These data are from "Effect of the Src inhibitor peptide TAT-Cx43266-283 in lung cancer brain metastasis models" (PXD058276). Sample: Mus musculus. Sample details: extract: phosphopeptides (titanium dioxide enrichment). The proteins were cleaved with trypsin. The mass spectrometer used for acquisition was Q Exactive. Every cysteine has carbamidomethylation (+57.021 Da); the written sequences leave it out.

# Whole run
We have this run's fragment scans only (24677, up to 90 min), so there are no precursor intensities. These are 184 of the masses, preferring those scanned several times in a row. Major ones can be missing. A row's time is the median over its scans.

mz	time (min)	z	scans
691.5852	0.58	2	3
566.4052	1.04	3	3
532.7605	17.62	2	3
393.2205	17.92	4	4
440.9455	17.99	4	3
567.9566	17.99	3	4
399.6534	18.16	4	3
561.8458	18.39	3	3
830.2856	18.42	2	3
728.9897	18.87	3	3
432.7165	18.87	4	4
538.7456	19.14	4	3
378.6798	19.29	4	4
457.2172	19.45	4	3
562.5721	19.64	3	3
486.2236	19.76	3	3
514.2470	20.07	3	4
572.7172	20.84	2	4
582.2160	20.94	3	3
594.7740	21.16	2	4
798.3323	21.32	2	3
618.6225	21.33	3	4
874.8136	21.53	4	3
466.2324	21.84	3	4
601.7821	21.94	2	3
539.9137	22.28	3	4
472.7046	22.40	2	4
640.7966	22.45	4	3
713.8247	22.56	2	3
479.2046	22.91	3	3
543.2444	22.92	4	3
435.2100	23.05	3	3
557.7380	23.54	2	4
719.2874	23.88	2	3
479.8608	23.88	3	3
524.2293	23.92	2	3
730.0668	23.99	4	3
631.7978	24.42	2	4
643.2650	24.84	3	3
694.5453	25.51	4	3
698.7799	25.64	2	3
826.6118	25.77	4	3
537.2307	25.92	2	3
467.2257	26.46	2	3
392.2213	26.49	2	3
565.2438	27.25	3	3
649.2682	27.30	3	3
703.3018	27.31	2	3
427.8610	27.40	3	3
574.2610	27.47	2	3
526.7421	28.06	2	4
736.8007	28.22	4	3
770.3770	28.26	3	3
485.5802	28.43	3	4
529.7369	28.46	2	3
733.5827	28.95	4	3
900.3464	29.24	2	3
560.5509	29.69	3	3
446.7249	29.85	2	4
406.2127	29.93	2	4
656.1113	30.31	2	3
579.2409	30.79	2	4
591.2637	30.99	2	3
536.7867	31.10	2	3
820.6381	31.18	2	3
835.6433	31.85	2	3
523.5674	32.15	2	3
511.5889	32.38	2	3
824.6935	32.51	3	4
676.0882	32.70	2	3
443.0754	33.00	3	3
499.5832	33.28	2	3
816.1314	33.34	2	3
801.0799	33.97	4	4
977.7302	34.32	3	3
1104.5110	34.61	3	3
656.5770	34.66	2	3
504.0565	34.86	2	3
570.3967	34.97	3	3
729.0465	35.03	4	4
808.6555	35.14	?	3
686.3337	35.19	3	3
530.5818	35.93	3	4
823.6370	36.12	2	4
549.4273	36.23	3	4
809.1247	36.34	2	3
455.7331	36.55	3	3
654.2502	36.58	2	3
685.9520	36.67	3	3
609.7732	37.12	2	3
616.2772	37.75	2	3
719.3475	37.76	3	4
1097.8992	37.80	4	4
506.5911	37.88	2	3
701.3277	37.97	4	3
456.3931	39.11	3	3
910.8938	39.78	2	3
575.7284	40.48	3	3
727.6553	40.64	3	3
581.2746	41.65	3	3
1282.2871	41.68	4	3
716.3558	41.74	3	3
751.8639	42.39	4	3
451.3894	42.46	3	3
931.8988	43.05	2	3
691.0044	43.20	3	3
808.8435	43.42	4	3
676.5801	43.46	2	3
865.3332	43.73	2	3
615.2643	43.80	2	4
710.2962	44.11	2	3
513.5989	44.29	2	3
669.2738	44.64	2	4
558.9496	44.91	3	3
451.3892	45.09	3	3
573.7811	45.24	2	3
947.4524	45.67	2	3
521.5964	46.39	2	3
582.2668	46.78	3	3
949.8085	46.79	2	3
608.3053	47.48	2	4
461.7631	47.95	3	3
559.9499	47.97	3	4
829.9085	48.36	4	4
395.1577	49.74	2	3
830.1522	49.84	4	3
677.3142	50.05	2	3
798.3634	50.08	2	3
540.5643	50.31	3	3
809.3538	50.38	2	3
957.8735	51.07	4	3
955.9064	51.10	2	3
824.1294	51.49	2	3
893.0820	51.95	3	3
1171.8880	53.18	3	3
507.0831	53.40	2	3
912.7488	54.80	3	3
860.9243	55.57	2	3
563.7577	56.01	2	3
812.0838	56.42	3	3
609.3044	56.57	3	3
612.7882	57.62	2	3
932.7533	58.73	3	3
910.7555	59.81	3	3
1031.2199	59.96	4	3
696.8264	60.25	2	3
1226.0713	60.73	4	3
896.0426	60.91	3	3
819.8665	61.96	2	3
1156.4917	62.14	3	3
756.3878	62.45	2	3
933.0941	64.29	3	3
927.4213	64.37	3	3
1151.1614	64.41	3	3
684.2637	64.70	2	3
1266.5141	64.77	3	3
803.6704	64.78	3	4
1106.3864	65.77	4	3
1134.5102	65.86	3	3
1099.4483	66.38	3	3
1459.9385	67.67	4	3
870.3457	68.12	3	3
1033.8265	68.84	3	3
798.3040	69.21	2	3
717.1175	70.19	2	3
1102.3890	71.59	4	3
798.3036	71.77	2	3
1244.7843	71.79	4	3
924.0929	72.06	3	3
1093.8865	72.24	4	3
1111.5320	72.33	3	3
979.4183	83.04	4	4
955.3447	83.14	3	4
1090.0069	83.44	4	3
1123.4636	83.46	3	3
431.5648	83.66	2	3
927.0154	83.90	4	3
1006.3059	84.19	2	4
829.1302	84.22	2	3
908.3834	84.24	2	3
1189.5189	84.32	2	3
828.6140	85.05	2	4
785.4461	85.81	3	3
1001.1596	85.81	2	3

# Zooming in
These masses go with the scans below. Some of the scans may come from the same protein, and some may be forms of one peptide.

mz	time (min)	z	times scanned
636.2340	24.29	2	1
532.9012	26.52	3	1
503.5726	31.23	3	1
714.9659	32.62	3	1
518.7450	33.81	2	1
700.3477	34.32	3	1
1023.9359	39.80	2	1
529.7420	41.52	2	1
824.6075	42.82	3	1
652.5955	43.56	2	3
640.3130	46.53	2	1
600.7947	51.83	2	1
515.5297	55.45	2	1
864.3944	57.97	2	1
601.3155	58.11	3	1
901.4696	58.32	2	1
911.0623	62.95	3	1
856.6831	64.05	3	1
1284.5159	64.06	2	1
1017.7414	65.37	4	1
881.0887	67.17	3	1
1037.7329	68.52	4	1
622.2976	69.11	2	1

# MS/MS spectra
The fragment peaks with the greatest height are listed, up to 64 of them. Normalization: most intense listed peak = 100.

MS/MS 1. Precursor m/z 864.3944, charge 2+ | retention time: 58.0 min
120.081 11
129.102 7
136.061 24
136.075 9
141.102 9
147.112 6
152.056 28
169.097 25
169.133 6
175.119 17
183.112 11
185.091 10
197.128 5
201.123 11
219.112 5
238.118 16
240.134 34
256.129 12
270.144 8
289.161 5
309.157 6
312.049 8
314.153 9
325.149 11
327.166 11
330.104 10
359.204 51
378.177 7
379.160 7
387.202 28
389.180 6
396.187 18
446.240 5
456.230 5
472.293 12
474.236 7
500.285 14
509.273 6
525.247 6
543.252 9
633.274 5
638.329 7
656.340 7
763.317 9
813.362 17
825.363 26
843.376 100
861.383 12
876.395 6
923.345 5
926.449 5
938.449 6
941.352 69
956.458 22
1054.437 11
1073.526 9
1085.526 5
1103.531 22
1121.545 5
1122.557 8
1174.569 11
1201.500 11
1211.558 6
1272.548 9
Explained peaks: y1 +R at 175.119, y3 +PS at 359.204, y8 at 941.352, y9 +L at 1054.437, y10 +F at 1201.500, y11 +A at 1272.548, b2 +LS at 201.123, y8-H3PO4 at 843.376, y8-H2O at 923.345, y9-H3PO4 at 956.458, y10-H3PO4 at 1103.531, y11-H3PO4 at 1174.569, b2-H2O at 183.112, b3-H2O at 270.144, b6-H2O at 509.273, b7-H2O at 656.340, internal PA-CO at 141.102, internal PA at 169.097, internal SP at 185.091, internal AF at 219.112, internal SPA-H2O at 238.118, internal PAA at 240.134, internal SPA at 256.129, internal SPAA at 327.166, internal PAAF at 387.202, internal PAAFL at 500.285, Imm-F at 120.081
Leading candidate: LSSPAAFLPACSS[Phospho]PSR
Estimated probability: 60%
Not ruled out: LSSPAAFLPACS[Phospho]SPSR (prob. 30%)
From: Isoform 2 of C2 domain-containing protein 5 (C2cd5, Q7TPS5-2) (or a close relative)

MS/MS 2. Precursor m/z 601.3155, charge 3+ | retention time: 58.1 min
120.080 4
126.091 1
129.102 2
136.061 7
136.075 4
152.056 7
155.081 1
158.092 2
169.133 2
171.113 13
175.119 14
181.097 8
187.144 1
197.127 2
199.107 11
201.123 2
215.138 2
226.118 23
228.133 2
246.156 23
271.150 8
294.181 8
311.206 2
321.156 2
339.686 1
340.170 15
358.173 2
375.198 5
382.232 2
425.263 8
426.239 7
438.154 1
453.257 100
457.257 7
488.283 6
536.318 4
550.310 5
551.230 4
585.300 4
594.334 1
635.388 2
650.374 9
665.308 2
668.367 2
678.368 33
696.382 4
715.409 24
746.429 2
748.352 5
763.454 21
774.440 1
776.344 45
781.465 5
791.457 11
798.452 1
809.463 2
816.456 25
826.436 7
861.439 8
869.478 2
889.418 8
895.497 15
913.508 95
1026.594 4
Explained peaks: y1 +R at 175.119, y2 +A at 246.156, y3 +E at 375.198, y4 +L at 488.283, y6 +LN at 715.409, y7 +T at 816.456, y8 +P at 913.508, y8++ at 457.257, y9 +I at 1026.594, b2 +RN at 271.150, b4 +S[Phospho]L at 551.230, b6 +PQ at 776.344, y1-NH3 at 158.092, y3-NH3 at 358.173, y5-NH3 at 585.300, y7-H2O at 798.452, y8-H2O at 895.497, b3-H3PO4 at 340.170, b4-H3PO4 at 453.257, b5-H3PO4 at 550.310, b6-H3PO4 at 678.368, b6-H3PO4++ at 339.686, b7-H3PO4 at 791.457, a6 at 748.352, internal PT-CO at 171.113, internal PT-H2O at 181.097, internal TL-CO at 187.144, internal TL-H2O at 197.127, internal PT at 199.107, internal TL at 215.138, internal PQ at 226.118, internal LN at 228.133
Leading candidate: RNS[Phospho]LPQIPTLNLEAR
Estimated probability: 99%
From: Protein-tyrosine kinase 2-beta (Ptk2b, Q9QVP9)

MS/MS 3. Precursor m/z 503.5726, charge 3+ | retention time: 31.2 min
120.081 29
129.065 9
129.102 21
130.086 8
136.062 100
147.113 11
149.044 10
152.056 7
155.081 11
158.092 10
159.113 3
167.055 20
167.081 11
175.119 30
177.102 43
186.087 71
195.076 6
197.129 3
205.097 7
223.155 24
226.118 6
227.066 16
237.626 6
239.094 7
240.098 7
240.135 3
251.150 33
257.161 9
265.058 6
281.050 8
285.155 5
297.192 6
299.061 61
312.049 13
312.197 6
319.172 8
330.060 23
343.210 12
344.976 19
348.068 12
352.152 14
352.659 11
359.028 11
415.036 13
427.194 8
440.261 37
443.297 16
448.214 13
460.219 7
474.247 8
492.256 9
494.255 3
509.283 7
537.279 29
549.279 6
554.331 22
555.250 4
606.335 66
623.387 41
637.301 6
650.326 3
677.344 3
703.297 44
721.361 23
Explained peaks: y1 +R at 175.119, y3 +PA at 343.210, y4 +P at 440.261, y6++ +PS[Phospho] at 352.659, b2 +HL at 251.150, b5 +PGS at 492.256, b6 +G at 549.279, b7 +Q at 677.344, y1-NH3 at 158.092, y5-H3PO4 at 509.283, y6-H3PO4 at 606.335, b5-H2O at 474.247, b5-H2O++ at 237.626, a2 at 223.155, internal PGSGQ at 427.194, internal PGSGQQ at 555.250
Leading candidate: HLPGSGQQPS[Phospho]PPAR
Estimated probability: 99%
From: Tensin-2 (Tns2, Q8CGB6)

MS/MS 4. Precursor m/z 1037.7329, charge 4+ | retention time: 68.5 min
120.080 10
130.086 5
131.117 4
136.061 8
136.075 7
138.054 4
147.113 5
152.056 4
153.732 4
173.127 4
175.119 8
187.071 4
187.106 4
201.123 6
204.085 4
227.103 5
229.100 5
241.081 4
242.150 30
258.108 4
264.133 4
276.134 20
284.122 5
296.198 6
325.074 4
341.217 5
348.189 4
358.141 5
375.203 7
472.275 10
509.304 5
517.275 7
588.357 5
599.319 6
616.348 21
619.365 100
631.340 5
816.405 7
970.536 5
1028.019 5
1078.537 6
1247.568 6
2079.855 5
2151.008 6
Explained peaks: y1 +R at 175.119, y5 at 619.365, y14++ at 816.405, b2 +LQ at 242.150, b4 +FQ at 517.275, b5 +V at 616.348, b5-NH3 at 599.319, internal SL-CO at 173.127, internal EG at 187.071, internal SL at 201.123, internal PE at 227.103, internal PM at 229.100, internal QF at 276.134, internal PEG at 284.122, internal PME at 358.141, internal FQV at 375.203, Imm-F at 120.080, Imm-Y at 136.075
Leading candidate: LQFQVPEGLCASS[Phospho]PTLTSPMEYPSPVNSLHT[Phospho]PPLHR
Estimated probability: 10%
Not ruled out: LQFQVPEGLCASSPTLTS[Phospho]PMEYPSPVNSLHT[Phospho]PPLHR (prob. 5%); LQFQVPEGLCASS[Phospho]PTLTSPMEYPSPVNS[Phospho]LHTPPLHR (prob. 5%); LQFQVPEGLCASS[Phospho]PTLTSPMEYPS[Phospho]PVNSLHTPPLHR (prob. 5%)
From: Protein-tyrosine kinase 2-beta (Ptk2b, Q9QVP9), if the peptide is right

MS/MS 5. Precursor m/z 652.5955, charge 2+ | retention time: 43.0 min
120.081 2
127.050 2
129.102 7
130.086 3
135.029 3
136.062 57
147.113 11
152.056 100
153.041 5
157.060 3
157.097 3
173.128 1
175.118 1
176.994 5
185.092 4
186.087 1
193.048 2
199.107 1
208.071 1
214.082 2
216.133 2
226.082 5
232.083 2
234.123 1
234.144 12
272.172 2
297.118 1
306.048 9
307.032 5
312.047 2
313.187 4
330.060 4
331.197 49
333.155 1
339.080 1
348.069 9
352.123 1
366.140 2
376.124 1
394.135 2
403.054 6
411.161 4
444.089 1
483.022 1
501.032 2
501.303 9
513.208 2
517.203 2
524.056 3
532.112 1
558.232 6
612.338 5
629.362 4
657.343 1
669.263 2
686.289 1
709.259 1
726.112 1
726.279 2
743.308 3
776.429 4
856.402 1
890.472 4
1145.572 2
Explained peaks: none
Leading candidate: unknown

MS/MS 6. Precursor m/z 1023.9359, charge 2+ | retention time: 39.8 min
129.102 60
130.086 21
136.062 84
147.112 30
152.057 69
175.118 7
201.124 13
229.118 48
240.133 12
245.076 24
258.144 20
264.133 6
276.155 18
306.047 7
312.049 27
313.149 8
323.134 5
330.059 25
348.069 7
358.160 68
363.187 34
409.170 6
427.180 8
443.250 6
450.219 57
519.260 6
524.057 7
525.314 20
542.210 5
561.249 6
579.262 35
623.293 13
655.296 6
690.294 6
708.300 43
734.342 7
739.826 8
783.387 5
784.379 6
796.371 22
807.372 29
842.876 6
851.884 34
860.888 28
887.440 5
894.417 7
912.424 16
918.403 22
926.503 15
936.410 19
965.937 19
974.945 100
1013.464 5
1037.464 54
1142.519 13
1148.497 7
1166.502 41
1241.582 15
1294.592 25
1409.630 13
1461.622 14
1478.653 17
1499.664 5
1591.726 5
Explained peaks: y1 +K at 147.112, y2 +E at 276.155, y3 +S at 363.187, y4 +S at 450.219, y5 +E at 579.262, y6 +E at 708.300, y7 +V at 807.372, y8 +E at 936.410, y9 +T at 1037.464, y10 +E at 1166.502, y11 +K at 1294.592, y12 +D at 1409.630, b2 +ID at 229.118, b3 +E at 358.160, y1-H2O at 129.102, y1-NH3 at 130.086, y2-H2O at 258.144, y5-H2O at 561.249, y6-H2O at 690.294, y8-H2O at 918.403, y10-H2O at 1148.497, y13-H3PO4 at 1478.653, y13-H3PO4++ at 739.826, y14-H3PO4 at 1591.726, y14-H3PO4++ at 796.371, y15-H3PO4++ at 860.888, b6-H3PO4 at 655.296, b7-H3PO4 at 783.387, b8-H3PO4 at 912.424, b10-H3PO4 at 1142.519, b11-H3PO4 at 1241.582, b13-H3PO4 at 1499.664, a2 at 201.124, parent-H3PO4++ at 974.945, internal DE at 245.076
Leading candidate: IDEIS[Phospho]DKETEVEESSEK
Estimated probability: 99%
From: Formin-binding protein 4 (Fnbp4, Q6ZQ03)

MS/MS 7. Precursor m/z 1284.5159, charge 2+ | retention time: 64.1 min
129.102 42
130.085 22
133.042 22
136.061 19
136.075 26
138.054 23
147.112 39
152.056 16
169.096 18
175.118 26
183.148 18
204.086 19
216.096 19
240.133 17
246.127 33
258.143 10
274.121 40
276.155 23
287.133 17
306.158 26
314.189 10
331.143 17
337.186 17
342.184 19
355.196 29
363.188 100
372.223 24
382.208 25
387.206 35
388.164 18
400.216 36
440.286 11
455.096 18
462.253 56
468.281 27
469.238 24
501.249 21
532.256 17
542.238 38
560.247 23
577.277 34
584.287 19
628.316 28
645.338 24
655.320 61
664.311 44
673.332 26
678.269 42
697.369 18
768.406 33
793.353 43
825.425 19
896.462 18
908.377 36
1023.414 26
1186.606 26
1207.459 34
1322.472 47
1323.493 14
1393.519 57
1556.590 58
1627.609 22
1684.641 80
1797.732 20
Explained peaks: y1 +K at 147.112, y2 +E at 276.155, y3 +S at 363.188, y4 +V at 462.253, y5 +D at 577.277, y6 +S at 664.311, y7 +E at 793.353, y8 +D at 908.377, y9 +D at 1023.414, b4 at 287.133, b5 +L at 400.216, b6 +C at 560.247, b7 +L at 673.332, y1-H2O at 129.102, y1-NH3 at 130.085, y2-H2O at 258.143, y11-H3PO4 at 1207.459, y12-H3PO4 at 1322.472, y13-H3PO4 at 1393.519, y14-H3PO4 at 1556.590, y15-H3PO4 at 1627.609, y16-H3PO4 at 1684.641, y17-H3PO4 at 1797.732, b5-H2O at 382.208, b6-H2O at 542.238, b7-H2O at 655.320, b8-H2O at 768.406, b9-H2O at 825.425, b10-H2O at 896.462, a5 at 372.223, a6 at 532.256, a7 at 645.338, internal TGG at 216.096, internal LC-CO at 246.127, internal LC at 274.121, internal GLC at 331.143, internal LCL at 387.206, internal GGLC at 388.164, Imm-C(cam) at 133.042, Imm-Y at 136.075
Leading candidate: ATGGLCLLGAYADS[Phospho]DDDESDVSEK
Estimated probability: 99%
From: Formin-binding protein 4 (Fnbp4, Q6ZQ03)

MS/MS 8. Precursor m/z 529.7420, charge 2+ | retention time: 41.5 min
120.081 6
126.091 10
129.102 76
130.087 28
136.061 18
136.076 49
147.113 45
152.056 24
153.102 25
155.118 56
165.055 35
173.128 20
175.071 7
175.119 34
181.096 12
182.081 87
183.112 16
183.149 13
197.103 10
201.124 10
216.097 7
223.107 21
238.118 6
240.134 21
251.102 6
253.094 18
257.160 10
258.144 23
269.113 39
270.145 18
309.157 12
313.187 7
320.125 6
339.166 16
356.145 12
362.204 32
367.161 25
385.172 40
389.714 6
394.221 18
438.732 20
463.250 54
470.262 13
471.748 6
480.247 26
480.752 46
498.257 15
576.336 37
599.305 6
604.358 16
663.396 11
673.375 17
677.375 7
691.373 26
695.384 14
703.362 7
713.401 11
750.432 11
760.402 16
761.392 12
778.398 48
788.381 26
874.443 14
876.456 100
Explained peaks: y1 +K at 147.113, y3 +SQ at 362.204, y4 +T at 463.250, y5 +L at 576.336, y7 +SD at 778.398, y1-H2O at 129.102, y1-NH3 at 130.087, y2-H2O at 257.160, y2-NH3 at 258.144, y8-NH3 at 874.443, b2-H3PO4 at 183.112, b3-H3PO4 at 270.145, b4-H3PO4 at 385.172, b5-H3PO4 at 498.257, b6-H3PO4 at 599.305, a2 at 253.094, parent-H3PO4++ at 480.752
Leading candidate: S[Phospho]LSDLTSQK
Estimated probability: 99%
From: Friend virus susceptibility protein 1 (Fv1, P70213)

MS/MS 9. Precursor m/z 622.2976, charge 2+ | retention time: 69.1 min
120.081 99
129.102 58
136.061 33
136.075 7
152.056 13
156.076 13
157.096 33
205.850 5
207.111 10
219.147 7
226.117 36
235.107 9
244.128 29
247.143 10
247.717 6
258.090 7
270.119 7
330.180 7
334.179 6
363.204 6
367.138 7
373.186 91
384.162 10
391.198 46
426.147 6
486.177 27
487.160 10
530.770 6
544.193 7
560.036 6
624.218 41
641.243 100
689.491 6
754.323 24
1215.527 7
Explained peaks: y1 +H at 156.076, y2 +N at 270.119, y3 +N at 384.162, y4 +C at 544.193, y5 +P at 641.243, y6 +I at 754.323, b1 +[Carbamyl]-I at 157.096, b2 +S at 244.128, b3 +F at 391.198, y3-NH3 at 367.138, y5-NH3 at 624.218, b2-H2O at 226.117, b3-H2O at 373.186, a1 at 129.102, a3 at 363.204, internal SF-CO at 207.111, internal FV-CO at 219.147, internal SF at 235.107, internal FV at 247.143, internal PC at 258.090, internal PCNN at 486.177, Imm-F at 120.081
Leading candidate: [Carbamyl]-ISFVIPCNNH
Estimated probability: 90%
From: Scrapie-responsive protein 1 (Scrg1, O88745)

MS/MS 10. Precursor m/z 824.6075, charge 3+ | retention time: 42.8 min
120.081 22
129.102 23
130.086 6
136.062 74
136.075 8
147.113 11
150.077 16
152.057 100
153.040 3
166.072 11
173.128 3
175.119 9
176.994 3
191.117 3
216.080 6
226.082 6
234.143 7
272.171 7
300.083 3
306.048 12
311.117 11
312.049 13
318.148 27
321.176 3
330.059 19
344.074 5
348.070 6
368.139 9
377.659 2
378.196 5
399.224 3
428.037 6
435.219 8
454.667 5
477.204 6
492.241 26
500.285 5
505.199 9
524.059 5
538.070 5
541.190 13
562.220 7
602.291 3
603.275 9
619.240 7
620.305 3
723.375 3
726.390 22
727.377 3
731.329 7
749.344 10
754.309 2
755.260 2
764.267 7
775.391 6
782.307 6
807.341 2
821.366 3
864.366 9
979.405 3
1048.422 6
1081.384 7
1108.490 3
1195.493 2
Explained peaks: y1 +K at 147.113, y2 +S at 234.143, y3 +S at 321.176, y4 +G at 378.196, y5 +G at 435.219, y6 +G at 492.241, y7 +Q at 620.305, y8 +E at 749.344, y9 +D at 864.366, y10 +D at 979.405, b2 +[Acetyl]-MH at 311.117, b3 +G at 368.139, b4 +H at 505.199, b5 +G at 562.220, b6 +G at 619.240, b7 +Y at 782.307, y1-H2O at 129.102, y1-NH3 at 130.086, y7-H2O at 602.291, y7-NH3 at 603.275, y8-H2O at 731.329, y11-H3PO4 at 1048.422, y12-H3PO4 at 1195.493, b10-H3PO4 at 1081.384, b10-H3PO4++ at 541.190, a4 at 477.204, a7 at 754.309, Imm-F at 120.081, Imm-Y at 136.075
Leading candidate: [Acetyl]-MHGHGGYDS[Phospho]DFS[Phospho]DDEQGGGSSK
Estimated probability: 99%
From: Protein FRA10AC1 homolog (Fra10ac1, Q8BP78)

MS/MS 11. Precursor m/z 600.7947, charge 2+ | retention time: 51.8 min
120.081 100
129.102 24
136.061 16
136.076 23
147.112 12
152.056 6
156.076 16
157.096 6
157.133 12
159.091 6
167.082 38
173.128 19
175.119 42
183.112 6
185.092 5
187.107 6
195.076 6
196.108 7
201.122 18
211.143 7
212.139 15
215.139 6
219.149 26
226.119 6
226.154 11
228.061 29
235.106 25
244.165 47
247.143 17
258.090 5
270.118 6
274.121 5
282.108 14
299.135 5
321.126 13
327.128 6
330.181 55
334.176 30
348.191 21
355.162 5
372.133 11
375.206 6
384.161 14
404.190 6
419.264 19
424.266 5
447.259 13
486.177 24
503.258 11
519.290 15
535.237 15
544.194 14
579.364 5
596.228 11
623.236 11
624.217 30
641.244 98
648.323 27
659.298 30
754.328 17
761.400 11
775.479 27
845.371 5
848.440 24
Against scan 9, this peptide measures about 43.01 Da lighter. The peaks in common include scan 9's y1, y2, y3, y4, y5 and y6. Moved by the same mass: that scan's b2 to 201.122, b3 to 348.191.
Explained peaks: y1 +H at 156.076, y2 +N at 270.118, y3 +N at 384.161, y4 +C at 544.194, y5 +P at 641.244, y5++ at 321.126, y6 +I at 754.328, b2 +IS at 201.122, b3 +F at 348.191, b4 +V at 447.259, y5-NH3 at 624.217, b2-H2O at 183.112, b3-H2O at 330.181, a2 at 173.128, a4 at 419.264, internal SFV at 334.176, internal PCN at 372.133, internal PCNN at 486.177, Imm-F at 120.081
Leading candidate: ISFVIPCNNH
Estimated probability: 99%
From: Scrapie-responsive protein 1 (Scrg1, O88745)

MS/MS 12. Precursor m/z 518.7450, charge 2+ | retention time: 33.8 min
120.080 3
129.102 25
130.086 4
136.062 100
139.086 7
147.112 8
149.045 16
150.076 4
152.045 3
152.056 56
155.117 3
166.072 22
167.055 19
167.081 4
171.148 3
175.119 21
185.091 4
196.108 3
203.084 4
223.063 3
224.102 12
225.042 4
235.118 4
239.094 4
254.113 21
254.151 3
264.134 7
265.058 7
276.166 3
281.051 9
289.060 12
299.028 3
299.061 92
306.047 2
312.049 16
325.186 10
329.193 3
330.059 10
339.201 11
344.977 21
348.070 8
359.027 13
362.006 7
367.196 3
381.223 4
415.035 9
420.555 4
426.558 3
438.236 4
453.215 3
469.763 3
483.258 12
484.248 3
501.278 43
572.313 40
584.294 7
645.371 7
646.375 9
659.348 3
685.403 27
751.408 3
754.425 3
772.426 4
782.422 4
Explained peaks: y1 +R at 175.119, y4 +PTQ at 501.278, y5 +A at 572.313, y6 +L at 685.403, y7 +S at 772.426, b2 +S[Phospho]P at 265.058, y4-NH3 at 484.248, y7-H2O at 754.425, b2-H3PO4 at 167.081, b3-H3PO4 at 254.113, b4-H3PO4 at 367.196, b5-H3PO4 at 438.236, parent-H3PO4++ at 469.763
Leading candidate: S[Phospho]PSLAPTQR
Estimated probability: 99%
From: Tensin-2 (Tns2, Q8CGB6)

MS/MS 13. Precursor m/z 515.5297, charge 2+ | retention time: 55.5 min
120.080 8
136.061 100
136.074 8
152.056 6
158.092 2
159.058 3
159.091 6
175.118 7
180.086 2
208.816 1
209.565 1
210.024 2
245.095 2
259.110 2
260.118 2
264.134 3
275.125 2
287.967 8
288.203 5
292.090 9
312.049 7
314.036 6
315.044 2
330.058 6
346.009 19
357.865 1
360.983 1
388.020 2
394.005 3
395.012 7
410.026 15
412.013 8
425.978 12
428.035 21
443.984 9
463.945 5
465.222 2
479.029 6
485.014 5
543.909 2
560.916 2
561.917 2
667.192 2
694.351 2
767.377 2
Explained peaks: none
Leading candidate: no peptide assigned

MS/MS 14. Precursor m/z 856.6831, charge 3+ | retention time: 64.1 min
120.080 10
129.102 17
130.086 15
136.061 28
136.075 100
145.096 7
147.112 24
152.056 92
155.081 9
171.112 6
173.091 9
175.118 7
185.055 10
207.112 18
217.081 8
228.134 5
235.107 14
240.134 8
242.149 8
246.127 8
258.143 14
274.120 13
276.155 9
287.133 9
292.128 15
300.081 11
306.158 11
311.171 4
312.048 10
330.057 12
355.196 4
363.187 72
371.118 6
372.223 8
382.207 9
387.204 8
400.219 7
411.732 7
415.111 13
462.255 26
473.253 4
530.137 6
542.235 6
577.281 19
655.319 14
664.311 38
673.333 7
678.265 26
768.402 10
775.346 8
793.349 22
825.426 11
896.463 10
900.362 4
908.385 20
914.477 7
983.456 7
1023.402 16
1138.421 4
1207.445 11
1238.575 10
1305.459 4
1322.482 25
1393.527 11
The same neutral mass as scan 7, in a different charge state and at about the same time. The peaks in common include scan 7's y2, y3, y4, y5, y6, y7, y8 and y9.
Explained peaks: y1 +K at 147.112, y2 +E at 276.155, y3 +S at 363.187, y4 +V at 462.255, y5 +D at 577.281, y6 +S at 664.311, y7 +E at 793.349, y8 +D at 908.385, y9 +D at 1023.402, y10 +D at 1138.421, b2 +AT at 173.091, b4 +GG at 287.133, b5 +L at 400.219, b7 +CL at 673.333, b10 +LGA at 914.477, y1-H2O at 129.102, y1-NH3 at 130.086, y2-H2O at 258.143, y7-H2O at 775.346, y11-H3PO4 at 1207.445, y12-H3PO4 at 1322.482, y13-H3PO4 at 1393.527, b2-H2O at 155.081, b5-H2O at 382.207, b6-H2O at 542.235, b7-H2O at 655.319, b8-H2O at 768.402, b9-H2O at 825.426, b10-H2O at 896.463, a2 at 145.096, a5 at 372.223, internal GL at 171.112, internal AY-CO at 207.112, internal ES at 217.081, internal GGL at 228.134, internal AY at 235.107, internal LGA at 242.149, internal LC-CO at 246.127, internal LC at 274.120, internal GAY at 292.128, internal LCL at 387.204, Imm-Y at 136.075
Leading candidate: ATGGLCLLGAYADS[Phospho]DDDESDVSEK
Estimated probability: 99%
From: Formin-binding protein 4 (Fnbp4, Q6ZQ03)

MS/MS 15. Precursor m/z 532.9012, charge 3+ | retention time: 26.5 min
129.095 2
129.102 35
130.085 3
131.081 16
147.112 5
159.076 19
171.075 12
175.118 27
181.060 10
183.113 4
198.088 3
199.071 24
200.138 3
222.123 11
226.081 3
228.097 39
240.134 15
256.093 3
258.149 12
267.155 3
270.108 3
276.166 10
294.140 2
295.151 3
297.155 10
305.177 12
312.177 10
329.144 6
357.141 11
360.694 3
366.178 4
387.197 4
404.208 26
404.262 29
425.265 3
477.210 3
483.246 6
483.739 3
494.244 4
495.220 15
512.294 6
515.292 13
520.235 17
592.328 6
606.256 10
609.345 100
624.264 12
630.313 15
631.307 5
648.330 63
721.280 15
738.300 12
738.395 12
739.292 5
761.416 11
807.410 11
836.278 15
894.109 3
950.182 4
Explained peaks: y1 +R at 175.118, y3 +DP at 387.197, y4 +K at 515.292, b2 +KE at 258.149, b2-H2O at 240.134
Leading candidate: KELDS[Phospho]EDQGKDPR
Estimated probability: 90%
From: RIKEN cDNA 1700029H14 gene (1700029H14Rik, E9PY36)

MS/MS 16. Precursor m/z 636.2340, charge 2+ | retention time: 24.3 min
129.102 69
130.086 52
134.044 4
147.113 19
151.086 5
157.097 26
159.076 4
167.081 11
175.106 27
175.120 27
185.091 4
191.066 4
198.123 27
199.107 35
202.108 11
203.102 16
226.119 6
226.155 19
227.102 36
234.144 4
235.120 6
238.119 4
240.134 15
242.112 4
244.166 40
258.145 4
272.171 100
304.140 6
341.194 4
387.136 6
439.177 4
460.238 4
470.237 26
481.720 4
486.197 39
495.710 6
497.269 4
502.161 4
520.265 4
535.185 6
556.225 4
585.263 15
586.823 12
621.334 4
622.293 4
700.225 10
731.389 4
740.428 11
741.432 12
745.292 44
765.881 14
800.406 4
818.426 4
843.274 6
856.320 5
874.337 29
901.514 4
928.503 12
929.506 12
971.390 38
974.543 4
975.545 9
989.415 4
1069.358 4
Explained peaks: y1 +R at 175.120, y2 +P at 272.171, y3 +S[Phospho] at 439.177, y6 +CDE at 843.274, y8 +PE at 1069.358, y8++ at 535.185, b2 +TT at 203.102, y3-H3PO4 at 341.194, y4-H3PO4 at 470.237, y5-H3PO4 at 585.263, y6-H3PO4 at 745.292, y7-H3PO4 at 874.337, y8-H3PO4 at 971.390, y8-H3PO4++ at 486.197, b2-H2O at 185.091, a2 at 175.106, internal TP at 199.107, internal PE at 227.102, internal PEC at 387.136, internal PECD at 502.161
Leading candidate: TTPECDES[Phospho]PR
Estimated probability: 99%
From: Protein FRA10AC1 homolog (Fra10ac1, Q8BP78)

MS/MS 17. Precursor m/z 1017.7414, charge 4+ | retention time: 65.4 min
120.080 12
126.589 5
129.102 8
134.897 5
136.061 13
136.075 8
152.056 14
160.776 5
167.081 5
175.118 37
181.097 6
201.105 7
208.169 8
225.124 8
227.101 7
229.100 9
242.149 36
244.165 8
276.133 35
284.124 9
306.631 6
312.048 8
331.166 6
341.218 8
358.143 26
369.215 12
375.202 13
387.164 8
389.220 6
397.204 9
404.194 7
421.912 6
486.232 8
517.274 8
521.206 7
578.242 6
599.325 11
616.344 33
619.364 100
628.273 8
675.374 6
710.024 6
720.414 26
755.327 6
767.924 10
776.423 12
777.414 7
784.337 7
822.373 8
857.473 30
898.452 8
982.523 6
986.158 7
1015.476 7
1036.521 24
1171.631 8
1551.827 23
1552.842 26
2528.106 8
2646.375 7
Explained peaks: y1 +R at 175.118, y5 at 619.364, y6 +T at 720.414, y7 +H at 857.473, y10 +NSL at 1171.631, y14 at 1551.827, y14++ at 776.423, y18++ at 1036.521, b2 +LQ at 242.149, b3 +F at 389.220, b4 +Q at 517.274, b5 +V at 616.344, y12-H2O++ at 675.374, b2-NH3 at 225.124, b5-NH3 at 599.325, internal PM-CO at 201.105, internal PE at 227.101, internal PM at 229.100, internal QF at 276.133, internal PEG at 284.124, internal PME at 358.143, internal FQV at 375.202, internal PEGL at 397.204, internal QFQ at 404.194, internal PMEY at 521.206, internal PEGLCA at 628.273, Imm-F at 120.080, Imm-Y at 136.075, y14 M+1 at 1552.842
Leading candidate: LQFQVPEGLCASS[Phospho]PTLTSPMEYPSPVNSLHTPPLHR
Estimated probability: 40%
Not ruled out: LQFQVPEGLCASSPTLTS[Phospho]PMEYPSPVNSLHTPPLHR (prob. 35%); LQFQVPEGLCAS[Phospho]SPTLTSPMEYPSPVNSLHTPPLHR (prob. 10%)
From: Protein-tyrosine kinase 2-beta (Ptk2b, Q9QVP9), if the peptide is right

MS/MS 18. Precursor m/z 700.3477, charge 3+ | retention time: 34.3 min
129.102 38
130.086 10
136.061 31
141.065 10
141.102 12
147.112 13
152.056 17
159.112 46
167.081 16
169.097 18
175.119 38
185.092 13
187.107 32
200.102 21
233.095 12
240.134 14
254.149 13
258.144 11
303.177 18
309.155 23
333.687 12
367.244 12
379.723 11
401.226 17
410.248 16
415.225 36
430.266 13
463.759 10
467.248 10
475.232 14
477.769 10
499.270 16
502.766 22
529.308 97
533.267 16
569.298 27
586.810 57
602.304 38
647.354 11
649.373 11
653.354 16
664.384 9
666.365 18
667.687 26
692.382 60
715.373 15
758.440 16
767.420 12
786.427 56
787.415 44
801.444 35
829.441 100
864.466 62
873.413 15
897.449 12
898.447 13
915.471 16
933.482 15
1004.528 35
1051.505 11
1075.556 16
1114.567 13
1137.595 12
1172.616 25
Explained peaks: none
Leading candidate: unassigned

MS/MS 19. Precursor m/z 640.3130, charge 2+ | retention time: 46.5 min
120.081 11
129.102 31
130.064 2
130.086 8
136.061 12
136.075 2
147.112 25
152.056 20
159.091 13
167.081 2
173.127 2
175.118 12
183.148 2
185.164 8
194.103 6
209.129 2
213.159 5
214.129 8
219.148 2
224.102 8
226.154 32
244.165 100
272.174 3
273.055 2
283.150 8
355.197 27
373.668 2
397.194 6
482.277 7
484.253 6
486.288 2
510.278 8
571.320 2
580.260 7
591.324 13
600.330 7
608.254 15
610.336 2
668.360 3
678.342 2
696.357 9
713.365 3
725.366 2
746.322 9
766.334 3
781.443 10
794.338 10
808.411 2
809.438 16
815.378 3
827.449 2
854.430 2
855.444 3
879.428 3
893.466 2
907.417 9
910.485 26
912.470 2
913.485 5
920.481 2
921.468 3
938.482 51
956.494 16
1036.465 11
Explained peaks: y1 +K at 147.112, y2 +P at 244.165, y4 +LE at 486.288, b2 +RG at 214.129, b5 +S[Phospho]NI at 608.254, b6 +W at 794.338, b7 +L at 907.417, b8 +E at 1036.465, y1-H2O at 129.102, y1-NH3 at 130.086, y2-H2O at 226.154, y3-H2O at 355.197, b3-H3PO4 at 283.150, b4-H3PO4 at 397.194, b5-H3PO4 at 510.278, b6-H3PO4 at 696.357, b7-H3PO4 at 809.438, b8-H3PO4 at 938.482, a5 at 580.260, a6 at 766.334, a7 at 879.428, parent-H3PO4++ at 591.324, Imm-W at 159.091
Leading candidate: RGS[Phospho]NIWLEPK
Estimated probability: 99%
From: Rab11 family-interacting protein 5 (Rab11fip5, Q6ZQ33)

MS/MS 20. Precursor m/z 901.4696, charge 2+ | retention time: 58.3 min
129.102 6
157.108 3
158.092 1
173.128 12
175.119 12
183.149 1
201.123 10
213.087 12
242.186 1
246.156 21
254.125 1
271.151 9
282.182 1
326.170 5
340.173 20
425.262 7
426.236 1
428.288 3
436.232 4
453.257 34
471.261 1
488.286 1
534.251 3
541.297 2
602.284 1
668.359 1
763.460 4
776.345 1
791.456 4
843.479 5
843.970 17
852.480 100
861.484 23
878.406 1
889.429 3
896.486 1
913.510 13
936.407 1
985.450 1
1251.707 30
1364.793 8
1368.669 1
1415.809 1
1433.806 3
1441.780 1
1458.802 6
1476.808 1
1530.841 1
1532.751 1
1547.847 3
Same neutral mass as scan 2, at another charge and at about the same time. Recurring here: scan 2's b2, b6, y1, y2, y4 and y8.
Explained peaks: y1 +R at 175.119, y2 +A at 246.156, y4 +LE at 488.286, y8 at 913.510, y11 +PQI at 1251.707, y12 +L at 1364.793, b2 +RN at 271.151, b6 at 776.345, b7 +I at 889.429, y1-H2O at 157.108, y1-NH3 at 158.092, y4-NH3 at 471.261, y8-NH3 at 896.486, y13-H3PO4 at 1433.806, y14-H3PO4 at 1547.847, b2-NH3 at 254.125, b3-H3PO4 at 340.173, b4-H3PO4 at 453.257, b7-H3PO4 at 791.456, b13-H3PO4 at 1458.802, parent-H3PO4++ at 852.480, internal PTLN at 426.236, internal PTLNLE at 668.359
Leading candidate: RNS[Phospho]LPQIPTLNLEAR
Estimated probability: 99%
From: Protein-tyrosine kinase 2-beta (Ptk2b, Q9QVP9)

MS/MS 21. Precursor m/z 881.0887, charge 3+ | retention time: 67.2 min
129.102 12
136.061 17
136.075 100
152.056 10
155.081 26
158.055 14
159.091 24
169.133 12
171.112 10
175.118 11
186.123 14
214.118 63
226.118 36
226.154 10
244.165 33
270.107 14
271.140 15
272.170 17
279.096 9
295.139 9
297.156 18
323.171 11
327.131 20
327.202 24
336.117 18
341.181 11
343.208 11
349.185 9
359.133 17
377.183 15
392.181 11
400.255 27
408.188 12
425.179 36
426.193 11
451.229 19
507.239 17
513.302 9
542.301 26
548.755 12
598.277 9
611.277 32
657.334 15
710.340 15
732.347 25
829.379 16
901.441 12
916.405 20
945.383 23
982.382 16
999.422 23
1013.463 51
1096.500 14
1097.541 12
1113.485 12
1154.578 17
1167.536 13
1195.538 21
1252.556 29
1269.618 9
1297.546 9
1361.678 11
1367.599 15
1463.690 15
Explained peaks: y1 +R at 175.118, y2 +P at 272.170, y3 +A at 343.208, y5 +AQ at 542.301, y6 +D at 657.334, y8 +GD at 829.379, y9 +S at 916.405, y10 +P at 1013.463, y10++ at 507.239, b2 +GP at 155.081, b4 +GD at 327.131, b5 +V at 426.193, y11-H3PO4 at 1096.500, y11-H3PO4++ at 548.755, y12-H3PO4 at 1167.536, y16-H3PO4 at 1463.690, y16-H3PO4++ at 732.347, b5-H2O at 408.188, internal AAA at 214.118, internal PGA at 226.118, internal PGD at 270.107, internal AQA at 271.140, internal QAP at 297.156
Leading candidate: GPGDVVSIEILPGAAAT[Phospho]PSGDDAQAPR
Estimated probability: 99%
From: Formin-like protein 1 (Fmnl1, Q9JL26)

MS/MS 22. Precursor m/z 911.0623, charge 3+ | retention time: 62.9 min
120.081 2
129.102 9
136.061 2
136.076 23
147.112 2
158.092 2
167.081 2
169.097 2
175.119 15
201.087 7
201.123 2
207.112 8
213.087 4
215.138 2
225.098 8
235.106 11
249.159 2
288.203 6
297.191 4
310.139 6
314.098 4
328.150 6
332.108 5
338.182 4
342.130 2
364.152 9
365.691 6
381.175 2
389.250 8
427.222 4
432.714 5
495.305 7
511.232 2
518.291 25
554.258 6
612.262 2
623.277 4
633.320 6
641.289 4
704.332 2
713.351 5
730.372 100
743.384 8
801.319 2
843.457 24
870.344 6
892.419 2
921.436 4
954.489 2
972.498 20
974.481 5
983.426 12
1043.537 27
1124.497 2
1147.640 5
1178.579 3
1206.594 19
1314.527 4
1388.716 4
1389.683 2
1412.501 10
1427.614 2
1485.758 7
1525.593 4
Explained peaks: y1 +R at 175.119, y2 +L at 288.203, y3 +T at 389.250, y4 +E at 518.291, y5 +D at 633.320, y6 +P at 730.372, y6++ at 365.691, y7 +I at 843.457, y8 +E at 972.498, y9 +A at 1043.537, y10 +Y at 1206.594, b2 +SH at 225.098, b3 +L at 338.182, b5 +SE at 554.258, b6 +S at 641.289, b7 +C at 801.319, b12 at 1412.501, b13 +I at 1525.593, y1-NH3 at 158.092, y6-NH3 at 713.351, y8-H2O at 954.489, b6-H2O at 623.277, b8-H3PO4 at 870.344, b9-H3PO4 at 983.426, b12-H3PO4 at 1314.527, b13-H3PO4 at 1427.614, internal AE at 201.087, internal LS at 201.123, internal YA-CO at 207.112, internal PD at 213.087, internal TL at 215.138, internal YA at 235.106, internal ESD-H2O at 314.098, internal ESD at 332.108, internal PDE at 342.130, internal YAE at 364.152, Imm-Y at 136.076
Leading candidate: SHLSESCS[Phospho]IESDIYAEIPDETLR
Estimated probability: 80%
Not ruled out: SHLSESCSIES[Phospho]DIYAEIPDETLR (prob. 15%)
From: Protein-tyrosine kinase 2-beta (Ptk2b, Q9QVP9)

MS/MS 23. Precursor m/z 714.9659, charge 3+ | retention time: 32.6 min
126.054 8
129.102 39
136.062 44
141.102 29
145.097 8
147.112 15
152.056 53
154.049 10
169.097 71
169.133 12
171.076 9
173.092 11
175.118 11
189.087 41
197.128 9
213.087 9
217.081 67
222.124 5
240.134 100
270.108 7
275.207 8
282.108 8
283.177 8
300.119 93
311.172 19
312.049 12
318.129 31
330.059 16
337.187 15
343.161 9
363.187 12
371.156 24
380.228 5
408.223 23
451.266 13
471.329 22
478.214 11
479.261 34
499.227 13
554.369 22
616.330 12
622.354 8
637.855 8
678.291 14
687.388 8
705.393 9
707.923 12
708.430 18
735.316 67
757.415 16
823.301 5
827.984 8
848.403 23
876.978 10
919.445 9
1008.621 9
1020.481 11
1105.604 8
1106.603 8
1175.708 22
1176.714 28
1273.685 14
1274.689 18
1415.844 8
Explained peaks: y1 +K at 147.112, y3 +SE at 363.187, y4 +D at 478.214, y6 +AE at 678.291, y7 +G at 735.316, y8 +I at 848.403, y9 +A at 919.445, y10 +T at 1020.481, b7 at 823.301, y1-H2O at 129.102, y3-H2O++ at 173.092, b5-H3PO4 at 499.227
Leading candidate: TGRDS[Phospho]PENGETAIGAEDSEK
Estimated probability: 75%
Not ruled out: T[Phospho]GRDSPENGETAIGAEDSEK (prob. 15%)
From: Formin-binding protein 4 (Fnbp4, Q6ZQ03)

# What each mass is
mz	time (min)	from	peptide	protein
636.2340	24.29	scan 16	TTPECDES[Phospho]PR	Fra10ac1
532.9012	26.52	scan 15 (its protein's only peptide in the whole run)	KELDS[Phospho]EDQGKDPR	RIKEN cDNA 1700029H14 gene (E9PY36) (rests on one peptide)
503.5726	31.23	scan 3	HLPGSGQQPS[Phospho]PPAR	Tns2
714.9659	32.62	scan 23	TGRDS[Phospho]PENGETAIGAEDSEK (site uncertain)	Fnbp4
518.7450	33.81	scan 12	S[Phospho]PSLAPTQR	Tns2
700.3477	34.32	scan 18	no label	-
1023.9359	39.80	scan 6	IDEIS[Phospho]DKETEVEESSEK	Fnbp4
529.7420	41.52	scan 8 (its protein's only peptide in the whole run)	S[Phospho]LSDLTSQK	Fv1 (rests on one peptide)
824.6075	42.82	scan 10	[Acetyl]-MHGHGGYDS[Phospho]DFS[Phospho]DDEQGGGSSK	Fra10ac1
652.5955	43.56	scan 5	no label	-
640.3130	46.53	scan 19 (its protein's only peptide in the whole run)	RGS[Phospho]NIWLEPK	Rab11fip5 (rests on one peptide)
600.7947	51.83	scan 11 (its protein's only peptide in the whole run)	ISFVIPCNNH	Scrg1 (rests on one peptide)
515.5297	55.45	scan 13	no label	-
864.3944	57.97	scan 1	LSSPAAFLPACSS[Phospho]PSR (site uncertain)	C2cd5 (or a close relative)
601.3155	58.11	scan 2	RNS[Phospho]LPQIPTLNLEAR	Ptk2b
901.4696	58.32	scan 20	RNS[Phospho]LPQIPTLNLEAR	Ptk2b
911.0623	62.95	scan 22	SHLSESCS[Phospho]IESDIYAEIPDETLR (site uncertain)	Ptk2b
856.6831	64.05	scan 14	ATGGLCLLGAYADS[Phospho]DDDESDVSEK	Fnbp4
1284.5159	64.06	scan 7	ATGGLCLLGAYADS[Phospho]DDDESDVSEK	Fnbp4
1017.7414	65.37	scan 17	LQFQVPEGLCASS[Phospho]PTLTSPMEYPSPVNSLHTPPLHR (only a guess)	Ptk2b, if the peptide is right
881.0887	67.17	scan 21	GPGDVVSIEILPGAAAT[Phospho]PSGDDAQAPR	Fmnl1
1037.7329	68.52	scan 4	LQFQVPEGLCASS[Phospho]PTLTSPMEYPSPVNSLHT[Phospho]PPLHR (only a guess)	Ptk2b, if the peptide is right
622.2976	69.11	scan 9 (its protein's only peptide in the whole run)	[Carbamyl]-ISFVIPCNNH	Scrg1 (rests on one peptide)

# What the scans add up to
- Scans 2, 20 and 22: 2 peptides of Protein-tyrosine kinase 2-beta (Ptk2b, Q9QVP9). These scans cover residues 373-387 and 389-411 of its 1009 residues. Scans 4 and 17 may belong here too.
- Scans 3 and 12: 2 peptides of Tensin-2 (Tns2, Q8CGB6). These scans cover residues 931-939 and 1078-1091 of its 1400 residues.
- Scans 6, 7, 14 and 23: 3 peptides of Formin-binding protein 4 (Fnbp4, Q6ZQ03). These scans cover residues 107-130 and 483-519 of its 1031 residues.
- Scans 10 and 16: 2 peptides of Protein FRA10AC1 homolog (Fra10ac1, Q8BP78). These scans cover residues 1-22 and 236-245 of its 315 residues.